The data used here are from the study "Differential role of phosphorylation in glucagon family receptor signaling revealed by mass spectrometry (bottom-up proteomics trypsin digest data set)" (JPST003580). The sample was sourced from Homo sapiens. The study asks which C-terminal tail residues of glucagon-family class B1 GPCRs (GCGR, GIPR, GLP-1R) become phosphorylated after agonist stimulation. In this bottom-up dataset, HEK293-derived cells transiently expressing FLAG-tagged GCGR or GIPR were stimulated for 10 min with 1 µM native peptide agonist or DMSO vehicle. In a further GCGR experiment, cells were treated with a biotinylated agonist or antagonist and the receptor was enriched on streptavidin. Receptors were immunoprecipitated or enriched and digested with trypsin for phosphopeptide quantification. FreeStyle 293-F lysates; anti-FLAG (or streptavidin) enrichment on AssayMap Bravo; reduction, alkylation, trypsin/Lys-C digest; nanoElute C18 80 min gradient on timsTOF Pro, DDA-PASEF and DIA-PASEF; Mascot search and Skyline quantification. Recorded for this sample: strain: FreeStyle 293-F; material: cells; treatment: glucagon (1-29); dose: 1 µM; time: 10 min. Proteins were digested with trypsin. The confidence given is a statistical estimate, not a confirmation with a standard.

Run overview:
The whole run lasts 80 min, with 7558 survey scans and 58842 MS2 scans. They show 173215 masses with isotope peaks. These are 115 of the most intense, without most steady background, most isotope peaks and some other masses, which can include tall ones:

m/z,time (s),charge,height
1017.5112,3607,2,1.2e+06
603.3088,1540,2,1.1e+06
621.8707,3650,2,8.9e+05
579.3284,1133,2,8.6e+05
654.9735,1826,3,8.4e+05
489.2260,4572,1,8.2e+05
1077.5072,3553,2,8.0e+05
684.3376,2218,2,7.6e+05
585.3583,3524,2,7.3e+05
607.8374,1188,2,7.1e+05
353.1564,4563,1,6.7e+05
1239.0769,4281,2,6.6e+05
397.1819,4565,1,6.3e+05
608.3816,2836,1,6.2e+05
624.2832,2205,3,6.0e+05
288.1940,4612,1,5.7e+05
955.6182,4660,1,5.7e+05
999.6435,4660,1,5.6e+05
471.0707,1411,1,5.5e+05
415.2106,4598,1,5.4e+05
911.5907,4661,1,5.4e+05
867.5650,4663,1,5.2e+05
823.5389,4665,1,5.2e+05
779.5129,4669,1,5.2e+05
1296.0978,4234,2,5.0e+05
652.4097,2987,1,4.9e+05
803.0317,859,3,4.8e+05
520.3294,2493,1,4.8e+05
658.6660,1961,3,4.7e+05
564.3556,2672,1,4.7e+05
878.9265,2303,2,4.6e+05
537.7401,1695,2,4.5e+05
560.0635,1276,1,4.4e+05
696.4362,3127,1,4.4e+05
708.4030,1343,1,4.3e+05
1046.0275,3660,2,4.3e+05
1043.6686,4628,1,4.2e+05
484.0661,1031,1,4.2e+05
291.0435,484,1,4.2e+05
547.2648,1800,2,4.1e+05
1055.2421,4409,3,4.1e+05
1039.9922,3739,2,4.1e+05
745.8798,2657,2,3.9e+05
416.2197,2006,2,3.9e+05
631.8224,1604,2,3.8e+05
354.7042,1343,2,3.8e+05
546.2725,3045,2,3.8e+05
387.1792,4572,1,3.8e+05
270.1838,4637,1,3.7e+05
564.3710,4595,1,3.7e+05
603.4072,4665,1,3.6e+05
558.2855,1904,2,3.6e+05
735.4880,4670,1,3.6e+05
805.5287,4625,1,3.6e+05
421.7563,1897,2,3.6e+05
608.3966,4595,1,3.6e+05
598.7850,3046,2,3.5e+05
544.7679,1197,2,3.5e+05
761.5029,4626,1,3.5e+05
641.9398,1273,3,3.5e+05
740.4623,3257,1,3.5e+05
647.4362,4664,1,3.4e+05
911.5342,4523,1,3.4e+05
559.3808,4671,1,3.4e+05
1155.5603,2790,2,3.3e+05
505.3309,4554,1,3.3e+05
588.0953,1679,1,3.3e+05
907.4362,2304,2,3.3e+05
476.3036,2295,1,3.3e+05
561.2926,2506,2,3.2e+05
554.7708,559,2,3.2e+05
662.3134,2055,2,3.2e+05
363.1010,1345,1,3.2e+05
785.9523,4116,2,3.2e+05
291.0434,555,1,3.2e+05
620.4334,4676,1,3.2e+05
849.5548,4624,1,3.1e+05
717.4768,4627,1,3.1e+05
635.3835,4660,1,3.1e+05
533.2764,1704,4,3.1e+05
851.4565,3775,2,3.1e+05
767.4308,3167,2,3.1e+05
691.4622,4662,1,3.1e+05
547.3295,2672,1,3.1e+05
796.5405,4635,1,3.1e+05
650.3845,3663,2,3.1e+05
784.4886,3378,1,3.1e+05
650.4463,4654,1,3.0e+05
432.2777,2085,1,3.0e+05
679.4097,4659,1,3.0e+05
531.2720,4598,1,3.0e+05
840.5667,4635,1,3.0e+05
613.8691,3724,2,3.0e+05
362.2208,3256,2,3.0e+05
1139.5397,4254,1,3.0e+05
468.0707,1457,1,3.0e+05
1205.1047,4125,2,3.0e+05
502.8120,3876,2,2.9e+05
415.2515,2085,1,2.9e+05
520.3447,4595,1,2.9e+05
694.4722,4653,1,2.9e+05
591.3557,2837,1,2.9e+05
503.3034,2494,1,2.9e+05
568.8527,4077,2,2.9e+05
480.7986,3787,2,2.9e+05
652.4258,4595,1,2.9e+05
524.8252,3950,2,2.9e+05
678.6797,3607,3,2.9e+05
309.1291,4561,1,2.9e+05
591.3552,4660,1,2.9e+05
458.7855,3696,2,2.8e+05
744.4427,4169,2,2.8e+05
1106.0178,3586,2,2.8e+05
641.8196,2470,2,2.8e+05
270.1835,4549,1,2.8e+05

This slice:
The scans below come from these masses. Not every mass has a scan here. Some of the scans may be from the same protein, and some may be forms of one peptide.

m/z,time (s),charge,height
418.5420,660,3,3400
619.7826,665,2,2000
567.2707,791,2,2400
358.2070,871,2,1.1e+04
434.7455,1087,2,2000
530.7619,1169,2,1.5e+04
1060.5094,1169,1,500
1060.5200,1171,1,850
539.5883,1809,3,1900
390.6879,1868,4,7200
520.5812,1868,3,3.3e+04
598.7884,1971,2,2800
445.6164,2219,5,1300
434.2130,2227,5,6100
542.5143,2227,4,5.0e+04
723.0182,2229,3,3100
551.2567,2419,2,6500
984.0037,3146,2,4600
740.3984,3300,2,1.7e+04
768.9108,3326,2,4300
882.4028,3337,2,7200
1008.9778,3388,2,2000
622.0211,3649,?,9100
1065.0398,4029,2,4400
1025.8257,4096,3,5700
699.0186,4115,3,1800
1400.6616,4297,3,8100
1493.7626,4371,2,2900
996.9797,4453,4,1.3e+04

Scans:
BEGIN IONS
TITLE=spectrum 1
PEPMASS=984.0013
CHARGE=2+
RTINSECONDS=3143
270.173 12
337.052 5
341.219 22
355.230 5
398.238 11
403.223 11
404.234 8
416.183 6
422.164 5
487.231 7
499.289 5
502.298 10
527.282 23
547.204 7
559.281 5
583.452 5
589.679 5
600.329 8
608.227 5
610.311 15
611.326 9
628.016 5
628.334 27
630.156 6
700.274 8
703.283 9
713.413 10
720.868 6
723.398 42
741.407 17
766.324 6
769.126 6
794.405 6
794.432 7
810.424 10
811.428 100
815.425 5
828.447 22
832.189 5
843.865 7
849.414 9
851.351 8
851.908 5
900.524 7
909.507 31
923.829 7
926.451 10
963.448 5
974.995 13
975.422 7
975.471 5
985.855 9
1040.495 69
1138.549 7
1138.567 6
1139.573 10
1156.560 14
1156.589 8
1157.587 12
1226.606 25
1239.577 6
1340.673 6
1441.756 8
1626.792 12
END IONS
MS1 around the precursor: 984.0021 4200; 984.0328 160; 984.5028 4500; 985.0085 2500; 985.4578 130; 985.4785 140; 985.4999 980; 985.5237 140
Peaks accounted for:
- 811.428: y7
- 1040.495: y9
- 723.398: b7-H2O
- 909.507: b9-H2O
- 628.334: b6
- 1226.606: y11
- 527.282: b5
- 828.447: b8
- 341.219: b3
- 741.407: b7
- 610.311: b6-H2O
- 974.995: precursor-H2O(2+)
- 1626.792: y15
- 398.238: b4
- 403.223: y3
- 810.424: b8-H2O
- 502.298: y4
- 1139.573: y10
- 713.413: a7
- 926.451: y8
- 849.414: y16(2+)
- 1156.589: b11
- 1138.567: b11-H2O
- 720.868: y13(2+)
- 794.405: y7-NH3
- 499.289: a5
Call: [+57.0215]-VLAGETLSVNDPPDVLDR (75%)

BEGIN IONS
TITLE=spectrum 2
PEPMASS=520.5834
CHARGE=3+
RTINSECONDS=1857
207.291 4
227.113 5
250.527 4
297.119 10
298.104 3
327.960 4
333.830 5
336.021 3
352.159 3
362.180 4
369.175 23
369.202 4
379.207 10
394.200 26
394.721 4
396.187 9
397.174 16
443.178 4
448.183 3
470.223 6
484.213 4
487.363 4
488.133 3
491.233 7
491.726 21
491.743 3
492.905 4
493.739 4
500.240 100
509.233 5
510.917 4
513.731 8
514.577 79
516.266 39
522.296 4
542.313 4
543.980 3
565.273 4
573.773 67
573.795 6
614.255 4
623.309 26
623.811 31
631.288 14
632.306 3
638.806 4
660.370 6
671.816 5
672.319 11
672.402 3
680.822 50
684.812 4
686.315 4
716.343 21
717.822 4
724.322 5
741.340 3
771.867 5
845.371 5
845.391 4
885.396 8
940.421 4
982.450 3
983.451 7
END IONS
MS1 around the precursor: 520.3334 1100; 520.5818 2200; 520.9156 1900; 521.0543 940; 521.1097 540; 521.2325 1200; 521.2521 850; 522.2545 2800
Peaks accounted for:
- 500.240: y8(2+)
- 514.577: precursor-H2O(3+)
- 573.773: y9(2+)
- 680.822: y11(2+)
- 516.266: y4
- 623.811: y10(2+) isotope
- 623.309: y10(2+)
- 394.200: y6(2+)
- 716.343: y12(2+)
- 491.726: y8-NH3(2+)
- 397.174: b4-NH3
- 631.288: y5
- 297.119: b3-H2O
- 379.207: y3
- 396.187: b4-H2O
- 513.731: b9-H2O(2+)
- 885.396: y7-NH3
- 491.233: y8-H2O(2+)
- 671.816: y11-H2O(2+)
- 484.213: int(PDRD)
- 362.180: y3-NH3
- 298.104: b3-NH3
- 982.450: y8-NH3
Call: QADVFPDRDHFGR (99%)

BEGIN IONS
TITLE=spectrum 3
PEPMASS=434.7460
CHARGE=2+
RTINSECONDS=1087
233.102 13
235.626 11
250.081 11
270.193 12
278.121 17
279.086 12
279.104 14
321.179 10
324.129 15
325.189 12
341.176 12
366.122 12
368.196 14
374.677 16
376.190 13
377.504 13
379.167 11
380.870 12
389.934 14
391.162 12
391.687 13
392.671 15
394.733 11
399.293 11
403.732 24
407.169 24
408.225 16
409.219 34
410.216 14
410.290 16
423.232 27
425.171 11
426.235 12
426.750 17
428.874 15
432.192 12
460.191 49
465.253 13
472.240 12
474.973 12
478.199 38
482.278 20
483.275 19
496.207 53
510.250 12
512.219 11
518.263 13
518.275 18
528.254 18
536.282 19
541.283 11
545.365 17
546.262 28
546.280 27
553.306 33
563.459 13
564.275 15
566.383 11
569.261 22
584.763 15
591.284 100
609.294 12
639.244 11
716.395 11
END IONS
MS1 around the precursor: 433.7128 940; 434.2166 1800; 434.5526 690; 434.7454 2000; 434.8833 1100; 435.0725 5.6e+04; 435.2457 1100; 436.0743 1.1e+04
Peaks accounted for: no assignments
Call: no reliable match

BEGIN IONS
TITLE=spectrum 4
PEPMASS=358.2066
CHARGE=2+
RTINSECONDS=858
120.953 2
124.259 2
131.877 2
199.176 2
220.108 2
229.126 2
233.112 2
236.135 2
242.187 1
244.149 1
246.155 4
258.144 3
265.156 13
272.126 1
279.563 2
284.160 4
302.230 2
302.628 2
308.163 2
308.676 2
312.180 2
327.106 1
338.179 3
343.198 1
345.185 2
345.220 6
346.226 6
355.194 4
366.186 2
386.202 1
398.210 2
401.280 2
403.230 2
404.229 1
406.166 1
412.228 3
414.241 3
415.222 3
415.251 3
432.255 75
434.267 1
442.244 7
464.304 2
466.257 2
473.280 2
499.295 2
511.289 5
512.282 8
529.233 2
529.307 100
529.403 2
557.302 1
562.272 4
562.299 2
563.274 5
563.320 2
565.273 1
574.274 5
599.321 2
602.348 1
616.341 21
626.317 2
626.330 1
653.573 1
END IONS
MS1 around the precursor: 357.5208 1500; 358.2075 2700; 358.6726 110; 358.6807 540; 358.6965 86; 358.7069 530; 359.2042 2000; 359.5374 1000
Peaks accounted for: no assignments
Call: no reliable match

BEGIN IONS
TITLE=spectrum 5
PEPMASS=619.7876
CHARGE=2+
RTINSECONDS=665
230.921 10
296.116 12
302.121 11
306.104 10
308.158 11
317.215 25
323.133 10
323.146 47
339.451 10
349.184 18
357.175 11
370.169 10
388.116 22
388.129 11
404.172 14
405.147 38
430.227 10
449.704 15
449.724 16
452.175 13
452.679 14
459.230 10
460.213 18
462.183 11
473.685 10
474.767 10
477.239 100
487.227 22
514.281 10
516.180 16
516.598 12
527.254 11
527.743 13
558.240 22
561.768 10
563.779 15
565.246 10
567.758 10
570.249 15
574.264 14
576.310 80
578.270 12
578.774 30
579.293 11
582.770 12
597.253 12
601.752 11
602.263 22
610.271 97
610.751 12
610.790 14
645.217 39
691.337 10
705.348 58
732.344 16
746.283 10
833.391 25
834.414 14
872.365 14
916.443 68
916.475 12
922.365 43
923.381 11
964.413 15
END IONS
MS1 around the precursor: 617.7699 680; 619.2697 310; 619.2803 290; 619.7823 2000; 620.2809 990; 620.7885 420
Peaks accounted for:
- 916.443: y10
- 323.146: b3
- 922.365: b10
- 317.215: y3
- 449.724: y10-H2O(2+)
- 732.344: y8
- 610.790: precursor-H2O(2+)
- 404.172: b9(2+)
- 452.679: b10-H2O(2+)
- 527.254: y11(2+)
- 370.169: int(PSGGA)
Call: [+57.0215]-GAHPSGGADDVAK (30%)

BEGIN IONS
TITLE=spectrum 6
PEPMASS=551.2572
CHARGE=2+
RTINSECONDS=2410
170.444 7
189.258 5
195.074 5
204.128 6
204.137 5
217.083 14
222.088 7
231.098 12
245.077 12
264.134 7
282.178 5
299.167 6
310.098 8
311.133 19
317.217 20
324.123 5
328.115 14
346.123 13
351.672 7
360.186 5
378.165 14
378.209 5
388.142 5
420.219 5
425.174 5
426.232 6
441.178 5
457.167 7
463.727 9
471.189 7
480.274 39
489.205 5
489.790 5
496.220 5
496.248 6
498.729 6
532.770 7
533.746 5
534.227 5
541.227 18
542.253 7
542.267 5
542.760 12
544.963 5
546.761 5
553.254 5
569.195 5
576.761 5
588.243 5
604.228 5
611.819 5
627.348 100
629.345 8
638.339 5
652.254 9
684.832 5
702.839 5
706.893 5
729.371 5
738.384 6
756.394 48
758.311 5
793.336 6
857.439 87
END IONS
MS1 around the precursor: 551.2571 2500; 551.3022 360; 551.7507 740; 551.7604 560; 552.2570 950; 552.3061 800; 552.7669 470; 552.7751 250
Peaks accounted for:
- 627.348: y5
- 857.439: y7
- 756.394: y6
- 317.217: y3
- 541.227: int(TEFY)
- 378.165: int(TEF)
- 217.083: a2
- 328.115: b3-H2O
- 346.123: b3
- 245.077: b2
- 231.098: int(ET)
- 542.253: precursor-H2O(2+)
- 738.384: y6-H2O
- 420.219: y7-H2O(2+)
- 604.228: b5-H2O
- 204.137: y2
Call: DETEFYLGK (99%)

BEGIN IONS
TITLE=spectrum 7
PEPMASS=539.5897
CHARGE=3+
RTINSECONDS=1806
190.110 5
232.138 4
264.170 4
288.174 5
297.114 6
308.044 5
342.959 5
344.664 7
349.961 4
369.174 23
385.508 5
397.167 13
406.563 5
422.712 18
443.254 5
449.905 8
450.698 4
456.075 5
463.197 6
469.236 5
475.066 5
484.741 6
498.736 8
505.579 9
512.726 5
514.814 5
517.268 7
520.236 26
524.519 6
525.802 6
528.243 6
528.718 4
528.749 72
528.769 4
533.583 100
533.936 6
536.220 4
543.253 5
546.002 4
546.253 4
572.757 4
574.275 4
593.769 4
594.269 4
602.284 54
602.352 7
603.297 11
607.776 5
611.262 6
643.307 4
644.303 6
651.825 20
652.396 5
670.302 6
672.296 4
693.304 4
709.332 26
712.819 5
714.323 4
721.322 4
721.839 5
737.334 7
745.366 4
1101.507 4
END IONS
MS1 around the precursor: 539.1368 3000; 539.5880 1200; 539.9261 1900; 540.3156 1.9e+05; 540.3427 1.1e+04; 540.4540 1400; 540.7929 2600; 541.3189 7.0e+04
Relative to scan 2, the neutral mass is about 57.02 Da heavier. Moved by the same mass, divided by the ion's charge: that scan's y6(2+) to 422.712, y8(2+) to 528.749, y9(2+) to 602.284, y10(2+) to 651.825, y11(2+) to 709.332.
Peaks accounted for:
- 533.583: precursor-H2O(3+)
- 528.749: y8(2+)
- 602.284: y9(2+)
- 709.332: y11(2+)
- 520.236: y8-NH3(2+)
- 651.825: y10(2+)
- 422.712: y6(2+)
- 397.167: b4-NH3
- 344.664: y5(2+)
- 611.262: b10-NH3(2+)
- 297.114: b3-H2O
- 670.302: y5-H2O
- 190.110: y3(2+)
- 543.253: b5-H2O
- 712.819: b12-H2O(2+)
- 721.839: b12(2+)
- 593.769: y9-NH3(2+)
- 594.269: y9-NH3(2+) isotope
- 643.307: y10-NH3(2+)
- 693.304: b11(2+)
- 232.138: y2
Call: QADVFPDRDH[+57.0215]FGR (60%); alternatively QADVFPDRD[+57.0215]HFGR (15%)

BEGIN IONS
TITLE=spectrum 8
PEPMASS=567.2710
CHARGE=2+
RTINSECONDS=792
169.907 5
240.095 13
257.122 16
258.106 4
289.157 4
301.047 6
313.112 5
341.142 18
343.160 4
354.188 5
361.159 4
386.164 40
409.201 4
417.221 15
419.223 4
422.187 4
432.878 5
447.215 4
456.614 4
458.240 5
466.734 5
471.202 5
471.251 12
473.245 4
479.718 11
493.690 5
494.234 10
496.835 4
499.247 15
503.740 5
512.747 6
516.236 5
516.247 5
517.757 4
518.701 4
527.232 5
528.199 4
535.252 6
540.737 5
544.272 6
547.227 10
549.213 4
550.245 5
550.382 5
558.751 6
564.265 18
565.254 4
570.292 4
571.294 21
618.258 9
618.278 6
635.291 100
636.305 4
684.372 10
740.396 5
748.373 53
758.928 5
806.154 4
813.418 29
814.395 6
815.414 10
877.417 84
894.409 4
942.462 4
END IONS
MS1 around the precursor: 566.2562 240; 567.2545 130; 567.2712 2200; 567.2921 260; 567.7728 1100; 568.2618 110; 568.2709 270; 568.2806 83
Peaks accounted for:
- 635.291: y5
- 877.417: y7
- 748.373: y6
- 386.164: b3
- 813.418: y7-CH4SO
- 571.294: y5-CH4SO
- 564.265: y4
- 257.122: b2
- 417.221: y3
- 499.247: b4
- 240.095: b2-NH3
- 471.251: a4
- 547.227: y4-NH3
- 684.372: y6-CH4SO
- 494.234: y8-H2O(2+)
- 618.258: y5-NH3
- 558.751: precursor-NH3(2+)
- 289.157: y2
- 570.292: b5
- 258.106: int(QE)
Call: [+57.0215]-AQEIAM[+15.9949]QNR (75%)

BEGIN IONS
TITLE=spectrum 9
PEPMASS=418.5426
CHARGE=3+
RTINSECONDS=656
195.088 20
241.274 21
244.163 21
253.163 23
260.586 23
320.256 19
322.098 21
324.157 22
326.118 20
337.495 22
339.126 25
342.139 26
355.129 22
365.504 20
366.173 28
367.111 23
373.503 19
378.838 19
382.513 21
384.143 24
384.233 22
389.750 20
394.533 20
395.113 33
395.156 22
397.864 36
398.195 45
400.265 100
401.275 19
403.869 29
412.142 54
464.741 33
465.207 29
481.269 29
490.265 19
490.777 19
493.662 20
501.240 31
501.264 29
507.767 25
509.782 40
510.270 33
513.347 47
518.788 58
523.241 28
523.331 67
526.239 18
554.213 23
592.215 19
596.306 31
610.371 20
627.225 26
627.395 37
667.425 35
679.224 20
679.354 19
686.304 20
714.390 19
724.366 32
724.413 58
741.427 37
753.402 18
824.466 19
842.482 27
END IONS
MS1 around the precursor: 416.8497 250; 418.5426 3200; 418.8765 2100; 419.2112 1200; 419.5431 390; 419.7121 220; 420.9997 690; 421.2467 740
Peaks accounted for:
- 400.265: y3
- 518.788: y9(2+)
- 724.413: y6-NH3
- 412.142: b3
- 513.347: y4
- 509.782: y9-H2O(2+)
- 627.395: y5
- 741.427: y6
- 510.270: y9-NH3(2+)
- 481.269: y8-H2O(2+)
- 842.482: y7
- 627.225: b5
- 384.143: a3
- 384.233: int(NLR)
- 244.163: y2
- 610.371: y5-NH3
- 824.466: y7-H2O
Call: [+57.0215]-C[+57.0215]GHTNNLRPK (65%); alternatively C[+57.0215]GH[+57.0215]TNNLRPK (25%)

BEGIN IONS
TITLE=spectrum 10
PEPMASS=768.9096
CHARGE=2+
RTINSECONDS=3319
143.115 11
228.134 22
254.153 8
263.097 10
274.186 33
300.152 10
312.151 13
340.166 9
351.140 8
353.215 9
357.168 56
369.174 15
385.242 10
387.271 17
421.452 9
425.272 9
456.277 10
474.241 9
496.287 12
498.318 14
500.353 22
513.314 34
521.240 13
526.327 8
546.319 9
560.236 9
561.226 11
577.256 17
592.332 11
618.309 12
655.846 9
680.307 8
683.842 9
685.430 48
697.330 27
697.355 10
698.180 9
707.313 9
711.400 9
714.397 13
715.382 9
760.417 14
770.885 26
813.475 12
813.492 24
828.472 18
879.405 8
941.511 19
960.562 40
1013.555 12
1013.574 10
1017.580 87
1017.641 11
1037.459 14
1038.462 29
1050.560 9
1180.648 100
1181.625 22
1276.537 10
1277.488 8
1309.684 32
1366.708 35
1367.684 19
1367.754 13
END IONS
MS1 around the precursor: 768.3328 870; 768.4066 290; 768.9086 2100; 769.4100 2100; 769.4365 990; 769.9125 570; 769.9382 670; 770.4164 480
Peaks accounted for:
- 1180.648: y10
- 1017.580: y9
- 685.430: y6
- 960.562: y8
- 1366.708: y12
- 274.186: y2
- 1309.684: y11
- 813.492: y7
- 500.353: y4
- 228.134: b2
- 577.256: b5
- 387.271: y3
- 1037.459: b9
- 143.115: a1
Call: [+57.0215]-LGEYGFQNALIVR (85%)

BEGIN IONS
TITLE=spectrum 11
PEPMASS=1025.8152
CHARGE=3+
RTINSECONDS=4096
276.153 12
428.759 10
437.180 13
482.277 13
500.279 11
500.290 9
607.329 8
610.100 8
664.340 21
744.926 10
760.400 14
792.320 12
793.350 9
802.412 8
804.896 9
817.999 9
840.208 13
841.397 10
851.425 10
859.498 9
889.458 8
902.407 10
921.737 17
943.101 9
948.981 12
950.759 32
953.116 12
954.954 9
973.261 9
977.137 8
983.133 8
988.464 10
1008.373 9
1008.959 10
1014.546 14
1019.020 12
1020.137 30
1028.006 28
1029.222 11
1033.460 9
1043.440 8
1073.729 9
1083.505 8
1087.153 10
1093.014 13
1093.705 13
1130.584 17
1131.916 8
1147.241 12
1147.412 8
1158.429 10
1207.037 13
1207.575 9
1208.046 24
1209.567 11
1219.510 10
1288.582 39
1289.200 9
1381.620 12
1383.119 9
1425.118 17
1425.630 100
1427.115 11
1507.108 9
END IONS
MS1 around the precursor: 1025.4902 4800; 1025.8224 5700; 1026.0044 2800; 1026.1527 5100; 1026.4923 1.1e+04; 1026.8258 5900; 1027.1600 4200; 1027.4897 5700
Peaks accounted for:
- 1288.582: y22(2+)
- 1020.137: precursor-NH3(3+)
- 1028.006: y18(2+)
- 1425.118: y24(2+)
- 482.277: b4-H2O
- 437.180: int(SWY)
- 1207.037: y21(2+)
- 276.153: y2
- 1381.620: y23(2+)
- 500.290: b4
- 1083.505: y19-H2O(2+)
Call: LISWYDNEFGYSNRVVDLMAHMASKE (60%)

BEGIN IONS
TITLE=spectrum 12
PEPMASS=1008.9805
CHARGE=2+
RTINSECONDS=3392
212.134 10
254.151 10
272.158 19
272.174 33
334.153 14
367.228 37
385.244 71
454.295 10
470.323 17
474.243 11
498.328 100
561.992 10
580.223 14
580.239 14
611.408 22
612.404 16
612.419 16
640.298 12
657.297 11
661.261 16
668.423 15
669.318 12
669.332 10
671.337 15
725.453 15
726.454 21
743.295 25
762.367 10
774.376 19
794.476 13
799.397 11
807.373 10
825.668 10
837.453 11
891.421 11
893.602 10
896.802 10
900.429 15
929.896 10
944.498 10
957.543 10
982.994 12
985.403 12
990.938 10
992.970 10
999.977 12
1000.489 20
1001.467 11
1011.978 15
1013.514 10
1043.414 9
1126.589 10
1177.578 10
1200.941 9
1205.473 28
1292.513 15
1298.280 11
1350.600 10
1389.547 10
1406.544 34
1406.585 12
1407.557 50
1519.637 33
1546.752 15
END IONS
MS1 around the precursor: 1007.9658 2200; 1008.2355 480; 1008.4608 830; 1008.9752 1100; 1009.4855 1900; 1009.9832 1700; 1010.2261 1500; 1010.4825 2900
Peaks accounted for:
- 498.328: b4
- 385.244: b3
- 1407.557: y14 isotope
- 367.228: b3-H2O
- 1406.544: y14
- 1519.637: y15
- 1205.473: y11
- 743.295: y6
- 611.408: b5
- 1000.489: precursor-NH3(2+)
- 272.158: b2
- 725.453: b7
- 668.423: b6
- 1292.513: y12
- 580.239: y5
- 794.476: b8-H2O
- 985.403: y9
- 999.977: precursor-H2O(2+)
- 254.151: b2-H2O
- 1389.547: y14-NH3
- 957.543: b9-H2O
Call: [+57.0215]-ITLIIGGSYGAGNYGMC[+57.0215]GR (75%)

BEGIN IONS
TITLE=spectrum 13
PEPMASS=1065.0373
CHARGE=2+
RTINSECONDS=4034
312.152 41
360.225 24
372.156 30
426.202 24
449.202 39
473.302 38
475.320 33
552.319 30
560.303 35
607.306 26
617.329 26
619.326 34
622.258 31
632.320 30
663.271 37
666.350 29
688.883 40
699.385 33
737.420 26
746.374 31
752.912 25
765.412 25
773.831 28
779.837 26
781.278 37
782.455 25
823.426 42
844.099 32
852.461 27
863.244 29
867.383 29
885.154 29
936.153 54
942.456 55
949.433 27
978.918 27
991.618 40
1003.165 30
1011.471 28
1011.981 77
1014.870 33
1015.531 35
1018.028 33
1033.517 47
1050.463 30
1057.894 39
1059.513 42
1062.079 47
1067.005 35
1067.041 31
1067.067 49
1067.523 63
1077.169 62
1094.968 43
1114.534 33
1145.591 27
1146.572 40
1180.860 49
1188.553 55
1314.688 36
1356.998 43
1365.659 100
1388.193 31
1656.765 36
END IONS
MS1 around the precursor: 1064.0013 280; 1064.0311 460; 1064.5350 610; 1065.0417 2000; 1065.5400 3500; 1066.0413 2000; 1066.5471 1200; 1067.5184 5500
Peaks accounted for:
- 473.302: b4
- 1656.765: y15
- 1015.531: y10
- 560.303: y5
- 1114.534: b9
- 746.374: y7
- 617.329: y6
- 737.420: a6
- 765.412: b6
- 360.225: b3
Call: VFLIYEGYEGLVEGGENIK (90%)

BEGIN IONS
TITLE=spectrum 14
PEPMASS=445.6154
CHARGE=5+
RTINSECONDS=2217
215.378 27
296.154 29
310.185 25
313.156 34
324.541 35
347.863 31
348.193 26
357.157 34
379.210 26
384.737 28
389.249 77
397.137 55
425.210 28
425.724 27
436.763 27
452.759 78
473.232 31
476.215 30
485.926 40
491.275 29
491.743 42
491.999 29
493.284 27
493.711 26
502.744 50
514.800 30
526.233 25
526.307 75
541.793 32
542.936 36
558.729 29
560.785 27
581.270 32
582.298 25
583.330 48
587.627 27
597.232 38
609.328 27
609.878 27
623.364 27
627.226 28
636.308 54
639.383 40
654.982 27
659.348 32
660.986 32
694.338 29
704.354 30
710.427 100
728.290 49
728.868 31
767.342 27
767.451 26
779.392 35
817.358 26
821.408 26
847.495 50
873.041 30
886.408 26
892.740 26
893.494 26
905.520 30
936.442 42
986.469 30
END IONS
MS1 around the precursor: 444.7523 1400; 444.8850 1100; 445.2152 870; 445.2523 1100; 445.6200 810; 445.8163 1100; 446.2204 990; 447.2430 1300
Peaks accounted for:
- 710.427: y6
- 452.759: y7(2+)
- 389.249: y3
- 526.307: y4
- 636.308: y10(2+)
- 639.383: y5
- 485.926: y12(3+)
- 313.156: b4-H2O
- 660.986: y16(3+)
- 347.863: y8(3+)
- 821.408: y13(2+)
- 379.210: int(H[+57.0215]AL)
Call: SGVSDHWALDDHH[+57.0215]ALHLTR (35%); alternatively SGVSDHWALDDH[+57.0215]HALHLTR (25%); alternatively SGVSDHWALD[+57.0215]DHHALHLTR (5%); alternatively SGVSDHWALDD[+57.0215]HHALHLTR (5%)

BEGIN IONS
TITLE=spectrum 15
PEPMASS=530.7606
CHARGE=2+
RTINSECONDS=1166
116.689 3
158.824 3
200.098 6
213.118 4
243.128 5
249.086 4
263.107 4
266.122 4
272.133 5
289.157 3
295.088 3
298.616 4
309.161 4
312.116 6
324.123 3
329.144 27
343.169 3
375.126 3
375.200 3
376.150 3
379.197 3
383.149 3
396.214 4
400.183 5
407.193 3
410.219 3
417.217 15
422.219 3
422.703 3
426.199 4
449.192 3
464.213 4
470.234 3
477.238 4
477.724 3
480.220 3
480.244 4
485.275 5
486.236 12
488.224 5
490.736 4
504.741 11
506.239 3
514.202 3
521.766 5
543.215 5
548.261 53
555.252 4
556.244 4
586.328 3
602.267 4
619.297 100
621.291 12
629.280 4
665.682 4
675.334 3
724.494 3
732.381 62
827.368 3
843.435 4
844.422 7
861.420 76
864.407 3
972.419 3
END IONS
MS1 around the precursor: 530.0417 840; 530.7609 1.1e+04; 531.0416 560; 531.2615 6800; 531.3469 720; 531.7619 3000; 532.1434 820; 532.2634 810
Peaks accounted for:
- 619.297: y5
- 861.420: y7
- 732.381: y6
- 548.261: y4
- 329.144: b3
- 417.217: y3
- 486.236: y8-H2O(2+)
- 312.116: b3-NH3
- 200.098: b2
- 272.133: y2-NH3
- 521.766: precursor-H2O(2+)
- 266.122: y4-NH3(2+)
- 602.267: y5-NH3
- 289.157: y2
- 422.703: y7-NH3(2+)
Call: AQEIAMQNR (99%)

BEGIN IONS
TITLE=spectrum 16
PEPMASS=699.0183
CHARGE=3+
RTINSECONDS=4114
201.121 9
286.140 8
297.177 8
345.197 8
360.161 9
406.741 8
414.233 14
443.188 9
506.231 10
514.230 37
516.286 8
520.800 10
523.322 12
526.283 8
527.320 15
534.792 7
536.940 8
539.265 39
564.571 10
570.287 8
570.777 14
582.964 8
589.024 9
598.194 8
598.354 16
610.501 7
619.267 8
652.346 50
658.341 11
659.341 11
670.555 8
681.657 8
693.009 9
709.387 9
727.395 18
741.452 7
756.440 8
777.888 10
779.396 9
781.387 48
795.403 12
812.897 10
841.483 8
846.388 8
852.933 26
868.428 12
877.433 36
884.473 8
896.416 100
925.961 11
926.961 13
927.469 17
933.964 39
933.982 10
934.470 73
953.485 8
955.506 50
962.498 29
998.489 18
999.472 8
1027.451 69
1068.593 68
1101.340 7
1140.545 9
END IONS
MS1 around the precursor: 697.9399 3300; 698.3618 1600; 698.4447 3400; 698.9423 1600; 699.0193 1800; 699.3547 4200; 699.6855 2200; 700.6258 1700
Peaks accounted for:
- 896.416: y7
- 934.470: y16(2+) isotope
- 1027.451: y8
- 1068.593: b10
- 652.346: y5
- 955.506: b9
- 781.387: y6
- 933.964: y16(2+)
- 539.265: y4
- 514.230: y8(2+)
- 877.433: y15(2+)
- 998.489: y17(2+)
- 570.777: y9(2+)
- 414.233: int(AKVD)
- 868.428: y15-H2O(2+)
- 812.897: y14(2+)
- 1140.545: y9
- 693.009: precursor-H2O(3+)
- 360.161: int(LMD)
- 201.121: a2
- 286.140: int(VDA)
- 526.283: b10-NH3(2+)
- 884.473: b8
- 534.792: b10(2+)
Call: VELEAKVDALMDEINFMK (99%)

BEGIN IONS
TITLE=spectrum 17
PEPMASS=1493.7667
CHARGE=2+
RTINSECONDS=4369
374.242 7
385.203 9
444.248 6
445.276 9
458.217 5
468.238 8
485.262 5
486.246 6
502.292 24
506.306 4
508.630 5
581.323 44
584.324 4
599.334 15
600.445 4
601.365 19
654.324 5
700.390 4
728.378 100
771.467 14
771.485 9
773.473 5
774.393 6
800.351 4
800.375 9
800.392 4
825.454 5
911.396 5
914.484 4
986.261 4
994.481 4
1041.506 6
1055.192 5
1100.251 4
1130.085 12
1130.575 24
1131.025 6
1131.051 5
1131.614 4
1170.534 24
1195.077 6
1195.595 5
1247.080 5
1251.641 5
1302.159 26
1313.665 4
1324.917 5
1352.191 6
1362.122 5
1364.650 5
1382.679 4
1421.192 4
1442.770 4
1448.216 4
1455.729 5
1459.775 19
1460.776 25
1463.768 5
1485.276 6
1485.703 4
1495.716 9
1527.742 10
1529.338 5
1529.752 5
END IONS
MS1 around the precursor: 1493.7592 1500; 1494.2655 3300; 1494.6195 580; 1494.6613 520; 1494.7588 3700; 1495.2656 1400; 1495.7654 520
Peaks accounted for:
- 728.378: b6
- 581.323: b5-H2O
- 1460.776: y14 isotope
- 1170.534: b10
- 502.292: y5
- 1459.775: y14
- 601.365: y6
- 599.334: b5
- 771.467: y8
- 1130.085: y21(2+)
- 1527.742: b13
- 385.203: b3
- 445.276: y4
- 468.238: b4-H2O
- 374.242: y3
- 1485.276: precursor-NH3(2+)
- 486.246: b4
- 1041.506: b9
- 485.262: y5-NH3
- 1442.770: y14-NH3
Call: [+57.0215]-LDVTIEPSEEPLFPADELYGIVGANLK (40%)

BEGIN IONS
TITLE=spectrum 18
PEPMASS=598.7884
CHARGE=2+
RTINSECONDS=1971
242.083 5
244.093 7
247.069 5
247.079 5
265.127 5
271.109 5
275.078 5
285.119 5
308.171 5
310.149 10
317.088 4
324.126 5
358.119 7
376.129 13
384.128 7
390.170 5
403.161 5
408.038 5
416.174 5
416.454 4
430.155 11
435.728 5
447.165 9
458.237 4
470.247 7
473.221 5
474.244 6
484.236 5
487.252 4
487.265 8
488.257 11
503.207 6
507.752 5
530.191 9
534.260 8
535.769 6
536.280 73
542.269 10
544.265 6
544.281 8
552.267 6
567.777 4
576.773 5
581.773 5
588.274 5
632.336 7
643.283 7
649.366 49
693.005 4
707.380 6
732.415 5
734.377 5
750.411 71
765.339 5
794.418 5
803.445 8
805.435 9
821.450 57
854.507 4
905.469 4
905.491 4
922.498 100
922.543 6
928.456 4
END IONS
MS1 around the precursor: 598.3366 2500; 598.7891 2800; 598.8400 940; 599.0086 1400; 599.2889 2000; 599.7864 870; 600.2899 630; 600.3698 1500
Peaks accounted for:
- 922.498: y9
- 536.280: y5
- 750.411: y7
- 821.450: y8
- 649.366: y6
- 376.129: b3
- 447.165: b4
- 803.445: y8-H2O
- 358.119: b3-H2O
- 632.336: y6-NH3
- 643.283: b6-H2O
- 275.078: b2
- 905.469: y9-NH3
Call: [+57.0215]-GC[+57.0215]TATLGNFAK (85%)

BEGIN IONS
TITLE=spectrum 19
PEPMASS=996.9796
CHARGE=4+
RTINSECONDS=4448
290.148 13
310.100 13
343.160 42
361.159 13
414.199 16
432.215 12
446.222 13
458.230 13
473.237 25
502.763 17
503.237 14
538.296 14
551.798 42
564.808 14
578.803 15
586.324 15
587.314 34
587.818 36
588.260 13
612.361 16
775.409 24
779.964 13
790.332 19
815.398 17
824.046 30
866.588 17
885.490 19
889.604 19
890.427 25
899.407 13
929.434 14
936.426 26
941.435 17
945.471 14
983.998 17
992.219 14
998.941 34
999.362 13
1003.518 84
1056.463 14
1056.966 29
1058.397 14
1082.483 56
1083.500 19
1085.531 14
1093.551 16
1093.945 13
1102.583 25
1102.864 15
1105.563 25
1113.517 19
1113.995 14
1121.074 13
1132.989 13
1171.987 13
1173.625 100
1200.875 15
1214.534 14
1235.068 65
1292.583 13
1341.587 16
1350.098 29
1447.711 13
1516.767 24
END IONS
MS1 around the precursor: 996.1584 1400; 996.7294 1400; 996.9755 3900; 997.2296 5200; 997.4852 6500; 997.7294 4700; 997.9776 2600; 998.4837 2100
Peaks accounted for:
- 1173.625: b12
- 1003.518: b10
- 1235.068: y20(2+)
- 1082.483: y9
- 343.160: int(DLN)
- 551.798: b11(2+)
- 587.818: b12(2+) isotope
- 998.941: y16(2+)
- 587.314: b12(2+)
- 1056.966: y17(2+) isotope
- 1350.098: y22(2+)
- 1102.583: b11
- 473.237: int(DPFI)
- 890.427: b9
- 1516.767: b15
- 775.409: b8
- 790.332: y7-NH3
- 1341.587: y22-NH3(2+)
- 578.803: b12-NH3(2+)
- 586.324: int(PFIDL)
- 1056.463: y17(2+)
- 1292.583: y21(2+)
- 290.148: b3
Call: AAFNSGKVDIVAIN[+0.9840]DPFIDLNYMVYMFQYDSTHGK (45%); alternatively AAFNSGKVDIVAINDPFIDLNYMVYMFQYDSTHGK via the M+1 peak (45%)

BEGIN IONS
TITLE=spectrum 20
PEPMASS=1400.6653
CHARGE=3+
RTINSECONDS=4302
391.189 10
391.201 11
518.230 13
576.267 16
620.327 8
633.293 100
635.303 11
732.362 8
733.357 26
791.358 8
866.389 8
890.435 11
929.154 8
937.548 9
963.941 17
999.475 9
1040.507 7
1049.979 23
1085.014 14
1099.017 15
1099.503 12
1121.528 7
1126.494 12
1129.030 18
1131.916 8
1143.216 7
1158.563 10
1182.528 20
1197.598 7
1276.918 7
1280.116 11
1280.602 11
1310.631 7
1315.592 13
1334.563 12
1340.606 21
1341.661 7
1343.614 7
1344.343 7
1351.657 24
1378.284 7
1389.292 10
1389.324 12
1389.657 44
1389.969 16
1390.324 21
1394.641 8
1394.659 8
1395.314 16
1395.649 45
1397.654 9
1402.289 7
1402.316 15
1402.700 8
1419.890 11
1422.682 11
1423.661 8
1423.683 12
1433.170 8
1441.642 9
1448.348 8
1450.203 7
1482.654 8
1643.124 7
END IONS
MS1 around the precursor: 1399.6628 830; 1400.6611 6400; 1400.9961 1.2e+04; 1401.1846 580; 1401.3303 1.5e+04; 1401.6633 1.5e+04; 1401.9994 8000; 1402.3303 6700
Peaks accounted for: no assignments
Call: unidentified

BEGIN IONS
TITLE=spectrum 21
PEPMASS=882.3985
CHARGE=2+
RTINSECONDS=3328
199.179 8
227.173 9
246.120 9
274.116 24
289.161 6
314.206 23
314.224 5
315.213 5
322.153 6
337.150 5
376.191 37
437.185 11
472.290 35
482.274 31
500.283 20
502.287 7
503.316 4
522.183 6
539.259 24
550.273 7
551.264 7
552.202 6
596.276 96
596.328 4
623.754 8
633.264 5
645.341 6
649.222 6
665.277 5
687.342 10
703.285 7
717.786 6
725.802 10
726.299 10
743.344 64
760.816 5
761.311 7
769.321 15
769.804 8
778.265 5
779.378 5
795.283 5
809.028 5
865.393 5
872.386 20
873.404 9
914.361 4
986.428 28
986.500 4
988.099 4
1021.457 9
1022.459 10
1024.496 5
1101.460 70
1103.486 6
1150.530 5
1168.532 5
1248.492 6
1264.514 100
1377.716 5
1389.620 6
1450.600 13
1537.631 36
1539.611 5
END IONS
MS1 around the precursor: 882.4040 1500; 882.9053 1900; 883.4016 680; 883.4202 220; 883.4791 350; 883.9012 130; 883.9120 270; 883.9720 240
Peaks accounted for:
- 1264.514: y10
- 596.276: y5
- 1101.460: y9
- 743.344: y6
- 376.191: y3
- 1537.631: y12
- 472.290: a4
- 482.274: b4-H2O
- 986.428: y8
- 539.259: y4
- 274.116: int(SW)
- 314.206: b3
- 500.283: b4
- 872.386: y7
- 769.321: y12(2+)
- 1450.600: y11
- 726.299: y11(2+) isotope
- 725.802: y11(2+)
- 1022.459: b8 isotope
- 227.173: b2
- 1021.457: b8
- 873.404: precursor-H2O(2+)
- 199.179: a2
- 623.754: y10-H2O(2+)
- 289.161: y2
- 522.183: int(YDNE)
- 645.341: b5-H2O
- 1150.530: b9-H2O
- 1168.532: b9
Call: LISWYDNEFGYSNR (99%)

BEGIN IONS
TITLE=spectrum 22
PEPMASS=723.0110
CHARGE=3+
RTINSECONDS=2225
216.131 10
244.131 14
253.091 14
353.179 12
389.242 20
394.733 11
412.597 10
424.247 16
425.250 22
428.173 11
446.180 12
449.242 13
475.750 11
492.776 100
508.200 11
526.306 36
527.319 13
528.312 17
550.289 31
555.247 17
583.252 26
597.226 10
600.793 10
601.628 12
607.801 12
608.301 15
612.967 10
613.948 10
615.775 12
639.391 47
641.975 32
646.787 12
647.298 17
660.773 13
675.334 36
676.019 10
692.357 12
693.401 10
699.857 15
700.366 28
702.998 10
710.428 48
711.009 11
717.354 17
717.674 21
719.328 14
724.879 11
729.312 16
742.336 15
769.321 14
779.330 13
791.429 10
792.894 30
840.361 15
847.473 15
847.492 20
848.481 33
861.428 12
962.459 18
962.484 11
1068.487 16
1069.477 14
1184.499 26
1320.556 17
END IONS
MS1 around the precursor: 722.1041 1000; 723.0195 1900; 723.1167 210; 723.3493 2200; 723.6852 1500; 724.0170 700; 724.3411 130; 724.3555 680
Peaks accounted for:
- 492.776: y8(2+)
- 710.428: y6
- 639.391: y5
- 526.306: y4
- 641.975: y16(3+)
- 550.289: y9(2+)
- 792.894: y13(2+)
- 583.252: b6
- 847.492: y7
- 962.459: y16(2+)
- 555.247: a6
- 717.354: precursor-NH3(3+)
- 1320.556: b12
- 424.247: y7(2+)
- 1068.487: b10
- 729.312: b13(2+)
- 699.857: y12(2+)
- 608.301: y10(2+) isotope
- 840.361: b8
- 769.321: b7
- 244.131: b3
- 253.091: int(DH)
- 660.773: b12(2+)
- 446.180: b5
- 607.801: y10(2+)
- 861.428: y14(2+)
- 428.173: b5-H2O
- 693.401: y6-NH3
- 216.131: a3
Call: SGVSDHWALDDHHALHLTR (99%)

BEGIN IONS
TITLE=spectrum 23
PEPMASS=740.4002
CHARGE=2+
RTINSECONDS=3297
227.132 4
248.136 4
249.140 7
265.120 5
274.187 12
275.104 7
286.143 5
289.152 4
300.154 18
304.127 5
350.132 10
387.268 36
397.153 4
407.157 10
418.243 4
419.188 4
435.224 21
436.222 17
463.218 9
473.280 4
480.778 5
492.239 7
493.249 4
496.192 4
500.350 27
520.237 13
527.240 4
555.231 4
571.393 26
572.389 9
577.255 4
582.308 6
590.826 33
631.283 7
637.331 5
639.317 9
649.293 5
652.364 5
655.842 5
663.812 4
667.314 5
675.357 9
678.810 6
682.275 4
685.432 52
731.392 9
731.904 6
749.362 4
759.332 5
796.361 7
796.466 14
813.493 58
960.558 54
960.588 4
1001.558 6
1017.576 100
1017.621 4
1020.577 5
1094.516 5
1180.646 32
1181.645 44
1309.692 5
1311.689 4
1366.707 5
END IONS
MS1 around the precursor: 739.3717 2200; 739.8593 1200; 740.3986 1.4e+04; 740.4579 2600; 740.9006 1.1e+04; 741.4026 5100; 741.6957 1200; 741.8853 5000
Compared with scan 10, this peptide measures about 57.02 Da lighter. Recurring here: that scan's y4, y6, y7, y8, y9, y10, y11 and y12. Moved by the same mass: scan 10's b5 to 520.237.
Peaks accounted for:
- 1017.576: y9
- 813.493: y7
- 960.558: y8
- 685.432: y6
- 1181.645: y10 isotope
- 387.268: y3
- 590.826: y10(2+)
- 1180.646: y10
- 500.350: y4
- 571.393: y5
- 435.224: a4
- 300.154: b3
- 796.466: y7-NH3
- 520.237: b5
- 274.187: y2
- 407.157: int(GEYG)
- 350.132: int(GEY)
- 463.218: b4
- 731.392: precursor-H2O(2+)
- 582.308: y10-NH3(2+)
- 1366.707: y12
- 667.314: b6
- 1309.692: y11
- 649.293: b6-H2O
- 480.778: y8(2+)
Call: LGEYGFQNALIVR (99%)

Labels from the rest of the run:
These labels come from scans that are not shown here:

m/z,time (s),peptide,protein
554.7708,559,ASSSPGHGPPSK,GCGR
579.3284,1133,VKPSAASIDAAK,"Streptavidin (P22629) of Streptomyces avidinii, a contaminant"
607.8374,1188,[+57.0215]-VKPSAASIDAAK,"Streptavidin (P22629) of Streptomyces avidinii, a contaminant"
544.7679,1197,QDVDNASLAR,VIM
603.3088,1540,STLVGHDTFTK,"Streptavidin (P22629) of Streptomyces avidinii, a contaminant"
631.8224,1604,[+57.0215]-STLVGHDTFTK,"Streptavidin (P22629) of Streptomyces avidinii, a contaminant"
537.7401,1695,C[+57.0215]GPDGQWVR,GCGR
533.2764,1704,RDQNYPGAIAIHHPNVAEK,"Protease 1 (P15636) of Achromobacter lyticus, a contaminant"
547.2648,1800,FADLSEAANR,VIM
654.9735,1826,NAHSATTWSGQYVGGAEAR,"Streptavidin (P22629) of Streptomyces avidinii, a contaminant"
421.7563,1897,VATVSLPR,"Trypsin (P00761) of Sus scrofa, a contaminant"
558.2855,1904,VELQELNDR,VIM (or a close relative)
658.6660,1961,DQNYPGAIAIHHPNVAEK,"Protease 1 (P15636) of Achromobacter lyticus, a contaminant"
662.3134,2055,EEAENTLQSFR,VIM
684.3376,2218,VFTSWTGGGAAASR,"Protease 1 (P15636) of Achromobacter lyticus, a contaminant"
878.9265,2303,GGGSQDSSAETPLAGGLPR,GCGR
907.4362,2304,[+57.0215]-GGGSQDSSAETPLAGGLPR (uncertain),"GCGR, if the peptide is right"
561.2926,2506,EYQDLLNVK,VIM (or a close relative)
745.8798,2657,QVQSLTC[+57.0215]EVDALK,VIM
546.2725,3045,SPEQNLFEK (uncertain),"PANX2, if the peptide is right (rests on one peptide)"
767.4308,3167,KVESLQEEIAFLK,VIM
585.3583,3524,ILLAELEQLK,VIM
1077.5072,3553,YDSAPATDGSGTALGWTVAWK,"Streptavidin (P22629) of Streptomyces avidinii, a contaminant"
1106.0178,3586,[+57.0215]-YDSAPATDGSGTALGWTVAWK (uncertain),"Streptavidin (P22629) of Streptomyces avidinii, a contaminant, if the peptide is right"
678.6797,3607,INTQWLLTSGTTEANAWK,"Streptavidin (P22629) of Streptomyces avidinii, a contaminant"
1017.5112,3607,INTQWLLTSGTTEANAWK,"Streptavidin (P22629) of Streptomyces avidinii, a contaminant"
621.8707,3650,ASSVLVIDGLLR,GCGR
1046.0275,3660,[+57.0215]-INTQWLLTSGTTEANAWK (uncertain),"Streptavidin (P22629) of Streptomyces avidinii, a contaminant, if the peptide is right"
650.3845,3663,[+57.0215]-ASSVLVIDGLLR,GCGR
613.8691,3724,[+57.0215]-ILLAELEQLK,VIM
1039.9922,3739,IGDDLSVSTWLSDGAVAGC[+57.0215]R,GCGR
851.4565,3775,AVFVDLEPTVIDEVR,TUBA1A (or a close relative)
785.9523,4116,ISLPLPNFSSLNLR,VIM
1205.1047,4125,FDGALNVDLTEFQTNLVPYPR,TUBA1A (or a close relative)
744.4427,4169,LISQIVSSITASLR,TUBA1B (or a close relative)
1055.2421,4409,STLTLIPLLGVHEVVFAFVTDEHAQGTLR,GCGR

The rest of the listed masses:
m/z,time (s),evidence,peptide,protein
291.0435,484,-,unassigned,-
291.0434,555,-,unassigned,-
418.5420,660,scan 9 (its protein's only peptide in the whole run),[+57.0215]-C[+57.0215]GHTNNLRPK (site uncertain),UBA52 (rests on one peptide)
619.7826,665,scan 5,[+57.0215]-GAHPSGGADDVAK (only a guess),"CKAP4, if the peptide is right"
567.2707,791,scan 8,[+57.0215]-AQEIAM[+15.9949]QNR (uncertain),"MCCC2, if the peptide is right"
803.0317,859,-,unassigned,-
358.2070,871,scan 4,unassigned,-
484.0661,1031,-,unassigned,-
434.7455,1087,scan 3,unassigned,-
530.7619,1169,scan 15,AQEIAMQNR,MCCC2
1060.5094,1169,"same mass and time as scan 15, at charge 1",AQEIAMQNR,MCCC2
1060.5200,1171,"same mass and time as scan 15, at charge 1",AQEIAMQNR,MCCC2
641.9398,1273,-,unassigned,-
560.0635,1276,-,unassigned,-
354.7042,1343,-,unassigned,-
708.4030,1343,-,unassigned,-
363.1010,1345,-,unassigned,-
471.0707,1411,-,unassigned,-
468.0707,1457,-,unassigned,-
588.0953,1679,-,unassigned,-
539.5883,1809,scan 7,QADVFPDRDH[+57.0215]FGR (uncertain),"MCCC2, if the peptide is right"
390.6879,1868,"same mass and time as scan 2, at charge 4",QADVFPDRDHFGR,MCCC2
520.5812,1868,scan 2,QADVFPDRDHFGR,MCCC2
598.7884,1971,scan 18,[+57.0215]-GC[+57.0215]TATLGNFAK,RPS2
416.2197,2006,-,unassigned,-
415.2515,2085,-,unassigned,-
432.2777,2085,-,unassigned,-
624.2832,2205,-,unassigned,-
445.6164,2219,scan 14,SGVSDHWALDDHH[+57.0215]ALHLTR (only a guess),"MCCC2, if the peptide is right"
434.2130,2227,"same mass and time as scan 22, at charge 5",SGVSDHWALDDHHALHLTR,MCCC2
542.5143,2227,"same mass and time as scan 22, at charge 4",SGVSDHWALDDHHALHLTR,MCCC2
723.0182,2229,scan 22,SGVSDHWALDDHHALHLTR,MCCC2
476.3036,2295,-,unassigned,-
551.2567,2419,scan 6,DETEFYLGK,RPL35A
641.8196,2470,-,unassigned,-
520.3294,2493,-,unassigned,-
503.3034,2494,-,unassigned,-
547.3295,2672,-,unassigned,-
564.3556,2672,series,"probably an ethoxylated polymer, one of a series 44.026 Da apart in neutral mass",-
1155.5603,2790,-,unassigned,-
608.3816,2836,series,"probably an ethoxylated polymer, one of a series 44.026 Da apart in neutral mass",-
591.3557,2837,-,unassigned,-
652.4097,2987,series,"probably an ethoxylated polymer, one of a series 44.026 Da apart in neutral mass",-
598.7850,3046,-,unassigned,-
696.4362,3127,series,"probably an ethoxylated polymer, one of a series 44.026 Da apart in neutral mass",-
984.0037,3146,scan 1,[+57.0215]-VLAGETLSVNDPPDVLDR (uncertain),"ILF3, if the peptide is right"
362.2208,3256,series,"probably an ethoxylated polymer, one of a series 44.026 Da apart in neutral mass",-
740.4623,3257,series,"probably an ethoxylated polymer, one of a series 44.026 Da apart in neutral mass",-
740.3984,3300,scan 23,LGEYGFQNALIVR,"ALB of Bos taurus, a contaminant"
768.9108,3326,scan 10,[+57.0215]-LGEYGFQNALIVR,"ALB of Bos taurus, a contaminant"
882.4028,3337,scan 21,LISWYDNEFGYSNR,GAPDH
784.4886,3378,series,"probably an ethoxylated polymer, one of a series 44.026 Da apart in neutral mass",-
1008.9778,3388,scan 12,[+57.0215]-ITLIIGGSYGAGNYGMC[+57.0215]GR (uncertain),"MCCC2, if the peptide is right"
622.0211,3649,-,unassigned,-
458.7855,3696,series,"probably an ethoxylated polymer, one of a series 44.026 Da apart in neutral mass",-
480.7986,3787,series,"probably an ethoxylated polymer, one of a series 44.026 Da apart in neutral mass",-
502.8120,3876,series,"probably an ethoxylated polymer, one of a series 44.026 Da apart in neutral mass",-
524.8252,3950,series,"probably an ethoxylated polymer, one of a series 44.026 Da apart in neutral mass",-
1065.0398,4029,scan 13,VFLIYEGYEGLVEGGENIK,PFKL
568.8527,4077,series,"probably an ethoxylated polymer, one of a series 44.026 Da apart in neutral mass",-
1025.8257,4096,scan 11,LISWYDNEFGYSNRVVDLMAHMASKE (uncertain),"GAPDH, if the peptide is right"
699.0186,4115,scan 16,VELEAKVDALMDEINFMK,"KRT5 (or a close relative), a contaminant"
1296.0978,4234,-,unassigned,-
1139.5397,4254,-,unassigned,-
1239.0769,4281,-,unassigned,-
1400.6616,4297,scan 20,unassigned,-
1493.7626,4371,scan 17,[+57.0215]-LDVTIEPSEEPLFPADELYGIVGANLK (only a guess),"MCCC2, if the peptide is right"
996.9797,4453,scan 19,AAFNSGKVDIVAIN[+0.9840]DPFIDLNYMVYMFQYDSTHGK (uncertain),GAPDH
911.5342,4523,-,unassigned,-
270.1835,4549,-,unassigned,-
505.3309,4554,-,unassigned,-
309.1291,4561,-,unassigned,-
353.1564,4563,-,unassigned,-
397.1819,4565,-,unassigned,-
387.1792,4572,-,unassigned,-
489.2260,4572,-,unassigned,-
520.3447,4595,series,"probably an ethoxylated polymer, one of a series 44.026 Da apart in neutral mass",-
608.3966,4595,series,"probably an ethoxylated polymer, one of a series 44.026 Da apart in neutral mass",-
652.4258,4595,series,"probably an ethoxylated polymer, one of a series 44.026 Da apart in neutral mass",-
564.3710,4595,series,"probably an ethoxylated polymer, one of a series 44.026 Da apart in neutral mass",-
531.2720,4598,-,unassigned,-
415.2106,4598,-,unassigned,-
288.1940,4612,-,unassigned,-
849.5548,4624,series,"probably an ethoxylated polymer, one of a series 44.026 Da apart in neutral mass",-
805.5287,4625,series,"probably an ethoxylated polymer, one of a series 44.026 Da apart in neutral mass",-
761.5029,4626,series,"probably an ethoxylated polymer, one of a series 44.026 Da apart in neutral mass",-
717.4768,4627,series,"probably an ethoxylated polymer, one of a series 44.026 Da apart in neutral mass",-
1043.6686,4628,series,"probably an ethoxylated polymer, one of a series 44.026 Da apart in neutral mass",-
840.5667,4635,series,"probably an ethoxylated polymer, one of a series 44.026 Da apart in neutral mass",-
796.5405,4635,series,"probably an ethoxylated polymer, one of a series 44.026 Da apart in neutral mass",-
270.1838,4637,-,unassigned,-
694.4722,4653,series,"probably an ethoxylated polymer, one of a series 44.026 Da apart in neutral mass",-
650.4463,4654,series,"probably an ethoxylated polymer, one of a series 44.026 Da apart in neutral mass",-
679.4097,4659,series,"probably an ethoxylated polymer, one of a series 44.026 Da apart in neutral mass",-
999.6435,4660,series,"probably an ethoxylated polymer, one of a series 44.026 Da apart in neutral mass",-
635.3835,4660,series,"probably an ethoxylated polymer, one of a series 44.026 Da apart in neutral mass",-
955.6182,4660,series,"probably an ethoxylated polymer, one of a series 44.026 Da apart in neutral mass",-
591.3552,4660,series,"probably an ethoxylated polymer, one of a series 44.026 Da apart in neutral mass",-
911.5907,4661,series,"probably an ethoxylated polymer, one of a series 44.026 Da apart in neutral mass",-
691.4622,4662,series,"probably an ethoxylated polymer, one of a series 44.026 Da apart in neutral mass",-
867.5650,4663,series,"probably an ethoxylated polymer, one of a series 44.026 Da apart in neutral mass",-
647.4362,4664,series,"probably an ethoxylated polymer, one of a series 44.026 Da apart in neutral mass",-
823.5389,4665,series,"probably an ethoxylated polymer, one of a series 44.026 Da apart in neutral mass",-
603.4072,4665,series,"probably an ethoxylated polymer, one of a series 44.026 Da apart in neutral mass",-
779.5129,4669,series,"probably an ethoxylated polymer, one of a series 44.026 Da apart in neutral mass",-
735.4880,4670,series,"probably an ethoxylated polymer, one of a series 44.026 Da apart in neutral mass",-
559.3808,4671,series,"probably an ethoxylated polymer, one of a series 44.026 Da apart in neutral mass",-
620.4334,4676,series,"probably an ethoxylated polymer, one of a series 44.026 Da apart in neutral mass",-

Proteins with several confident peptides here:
- Scans 2, 15 and 22: 3 peptides of Methylcrotonoyl-CoA carboxylase beta chain, mitochondrial (MCCC2, Q9HCC0). These scans cover residues 156-164, 181-193 and 270-288 of its 563 residues. Scans 7, 8, 12, 14 and 17 may belong here too.
- Scans 19 and 21: 2 peptides of Glyceraldehyde-3-phosphate dehydrogenase (GAPDH, P04406). These scans cover residues 21-55 and 310-323 of its 335 residues. Scan 11 may belong here too.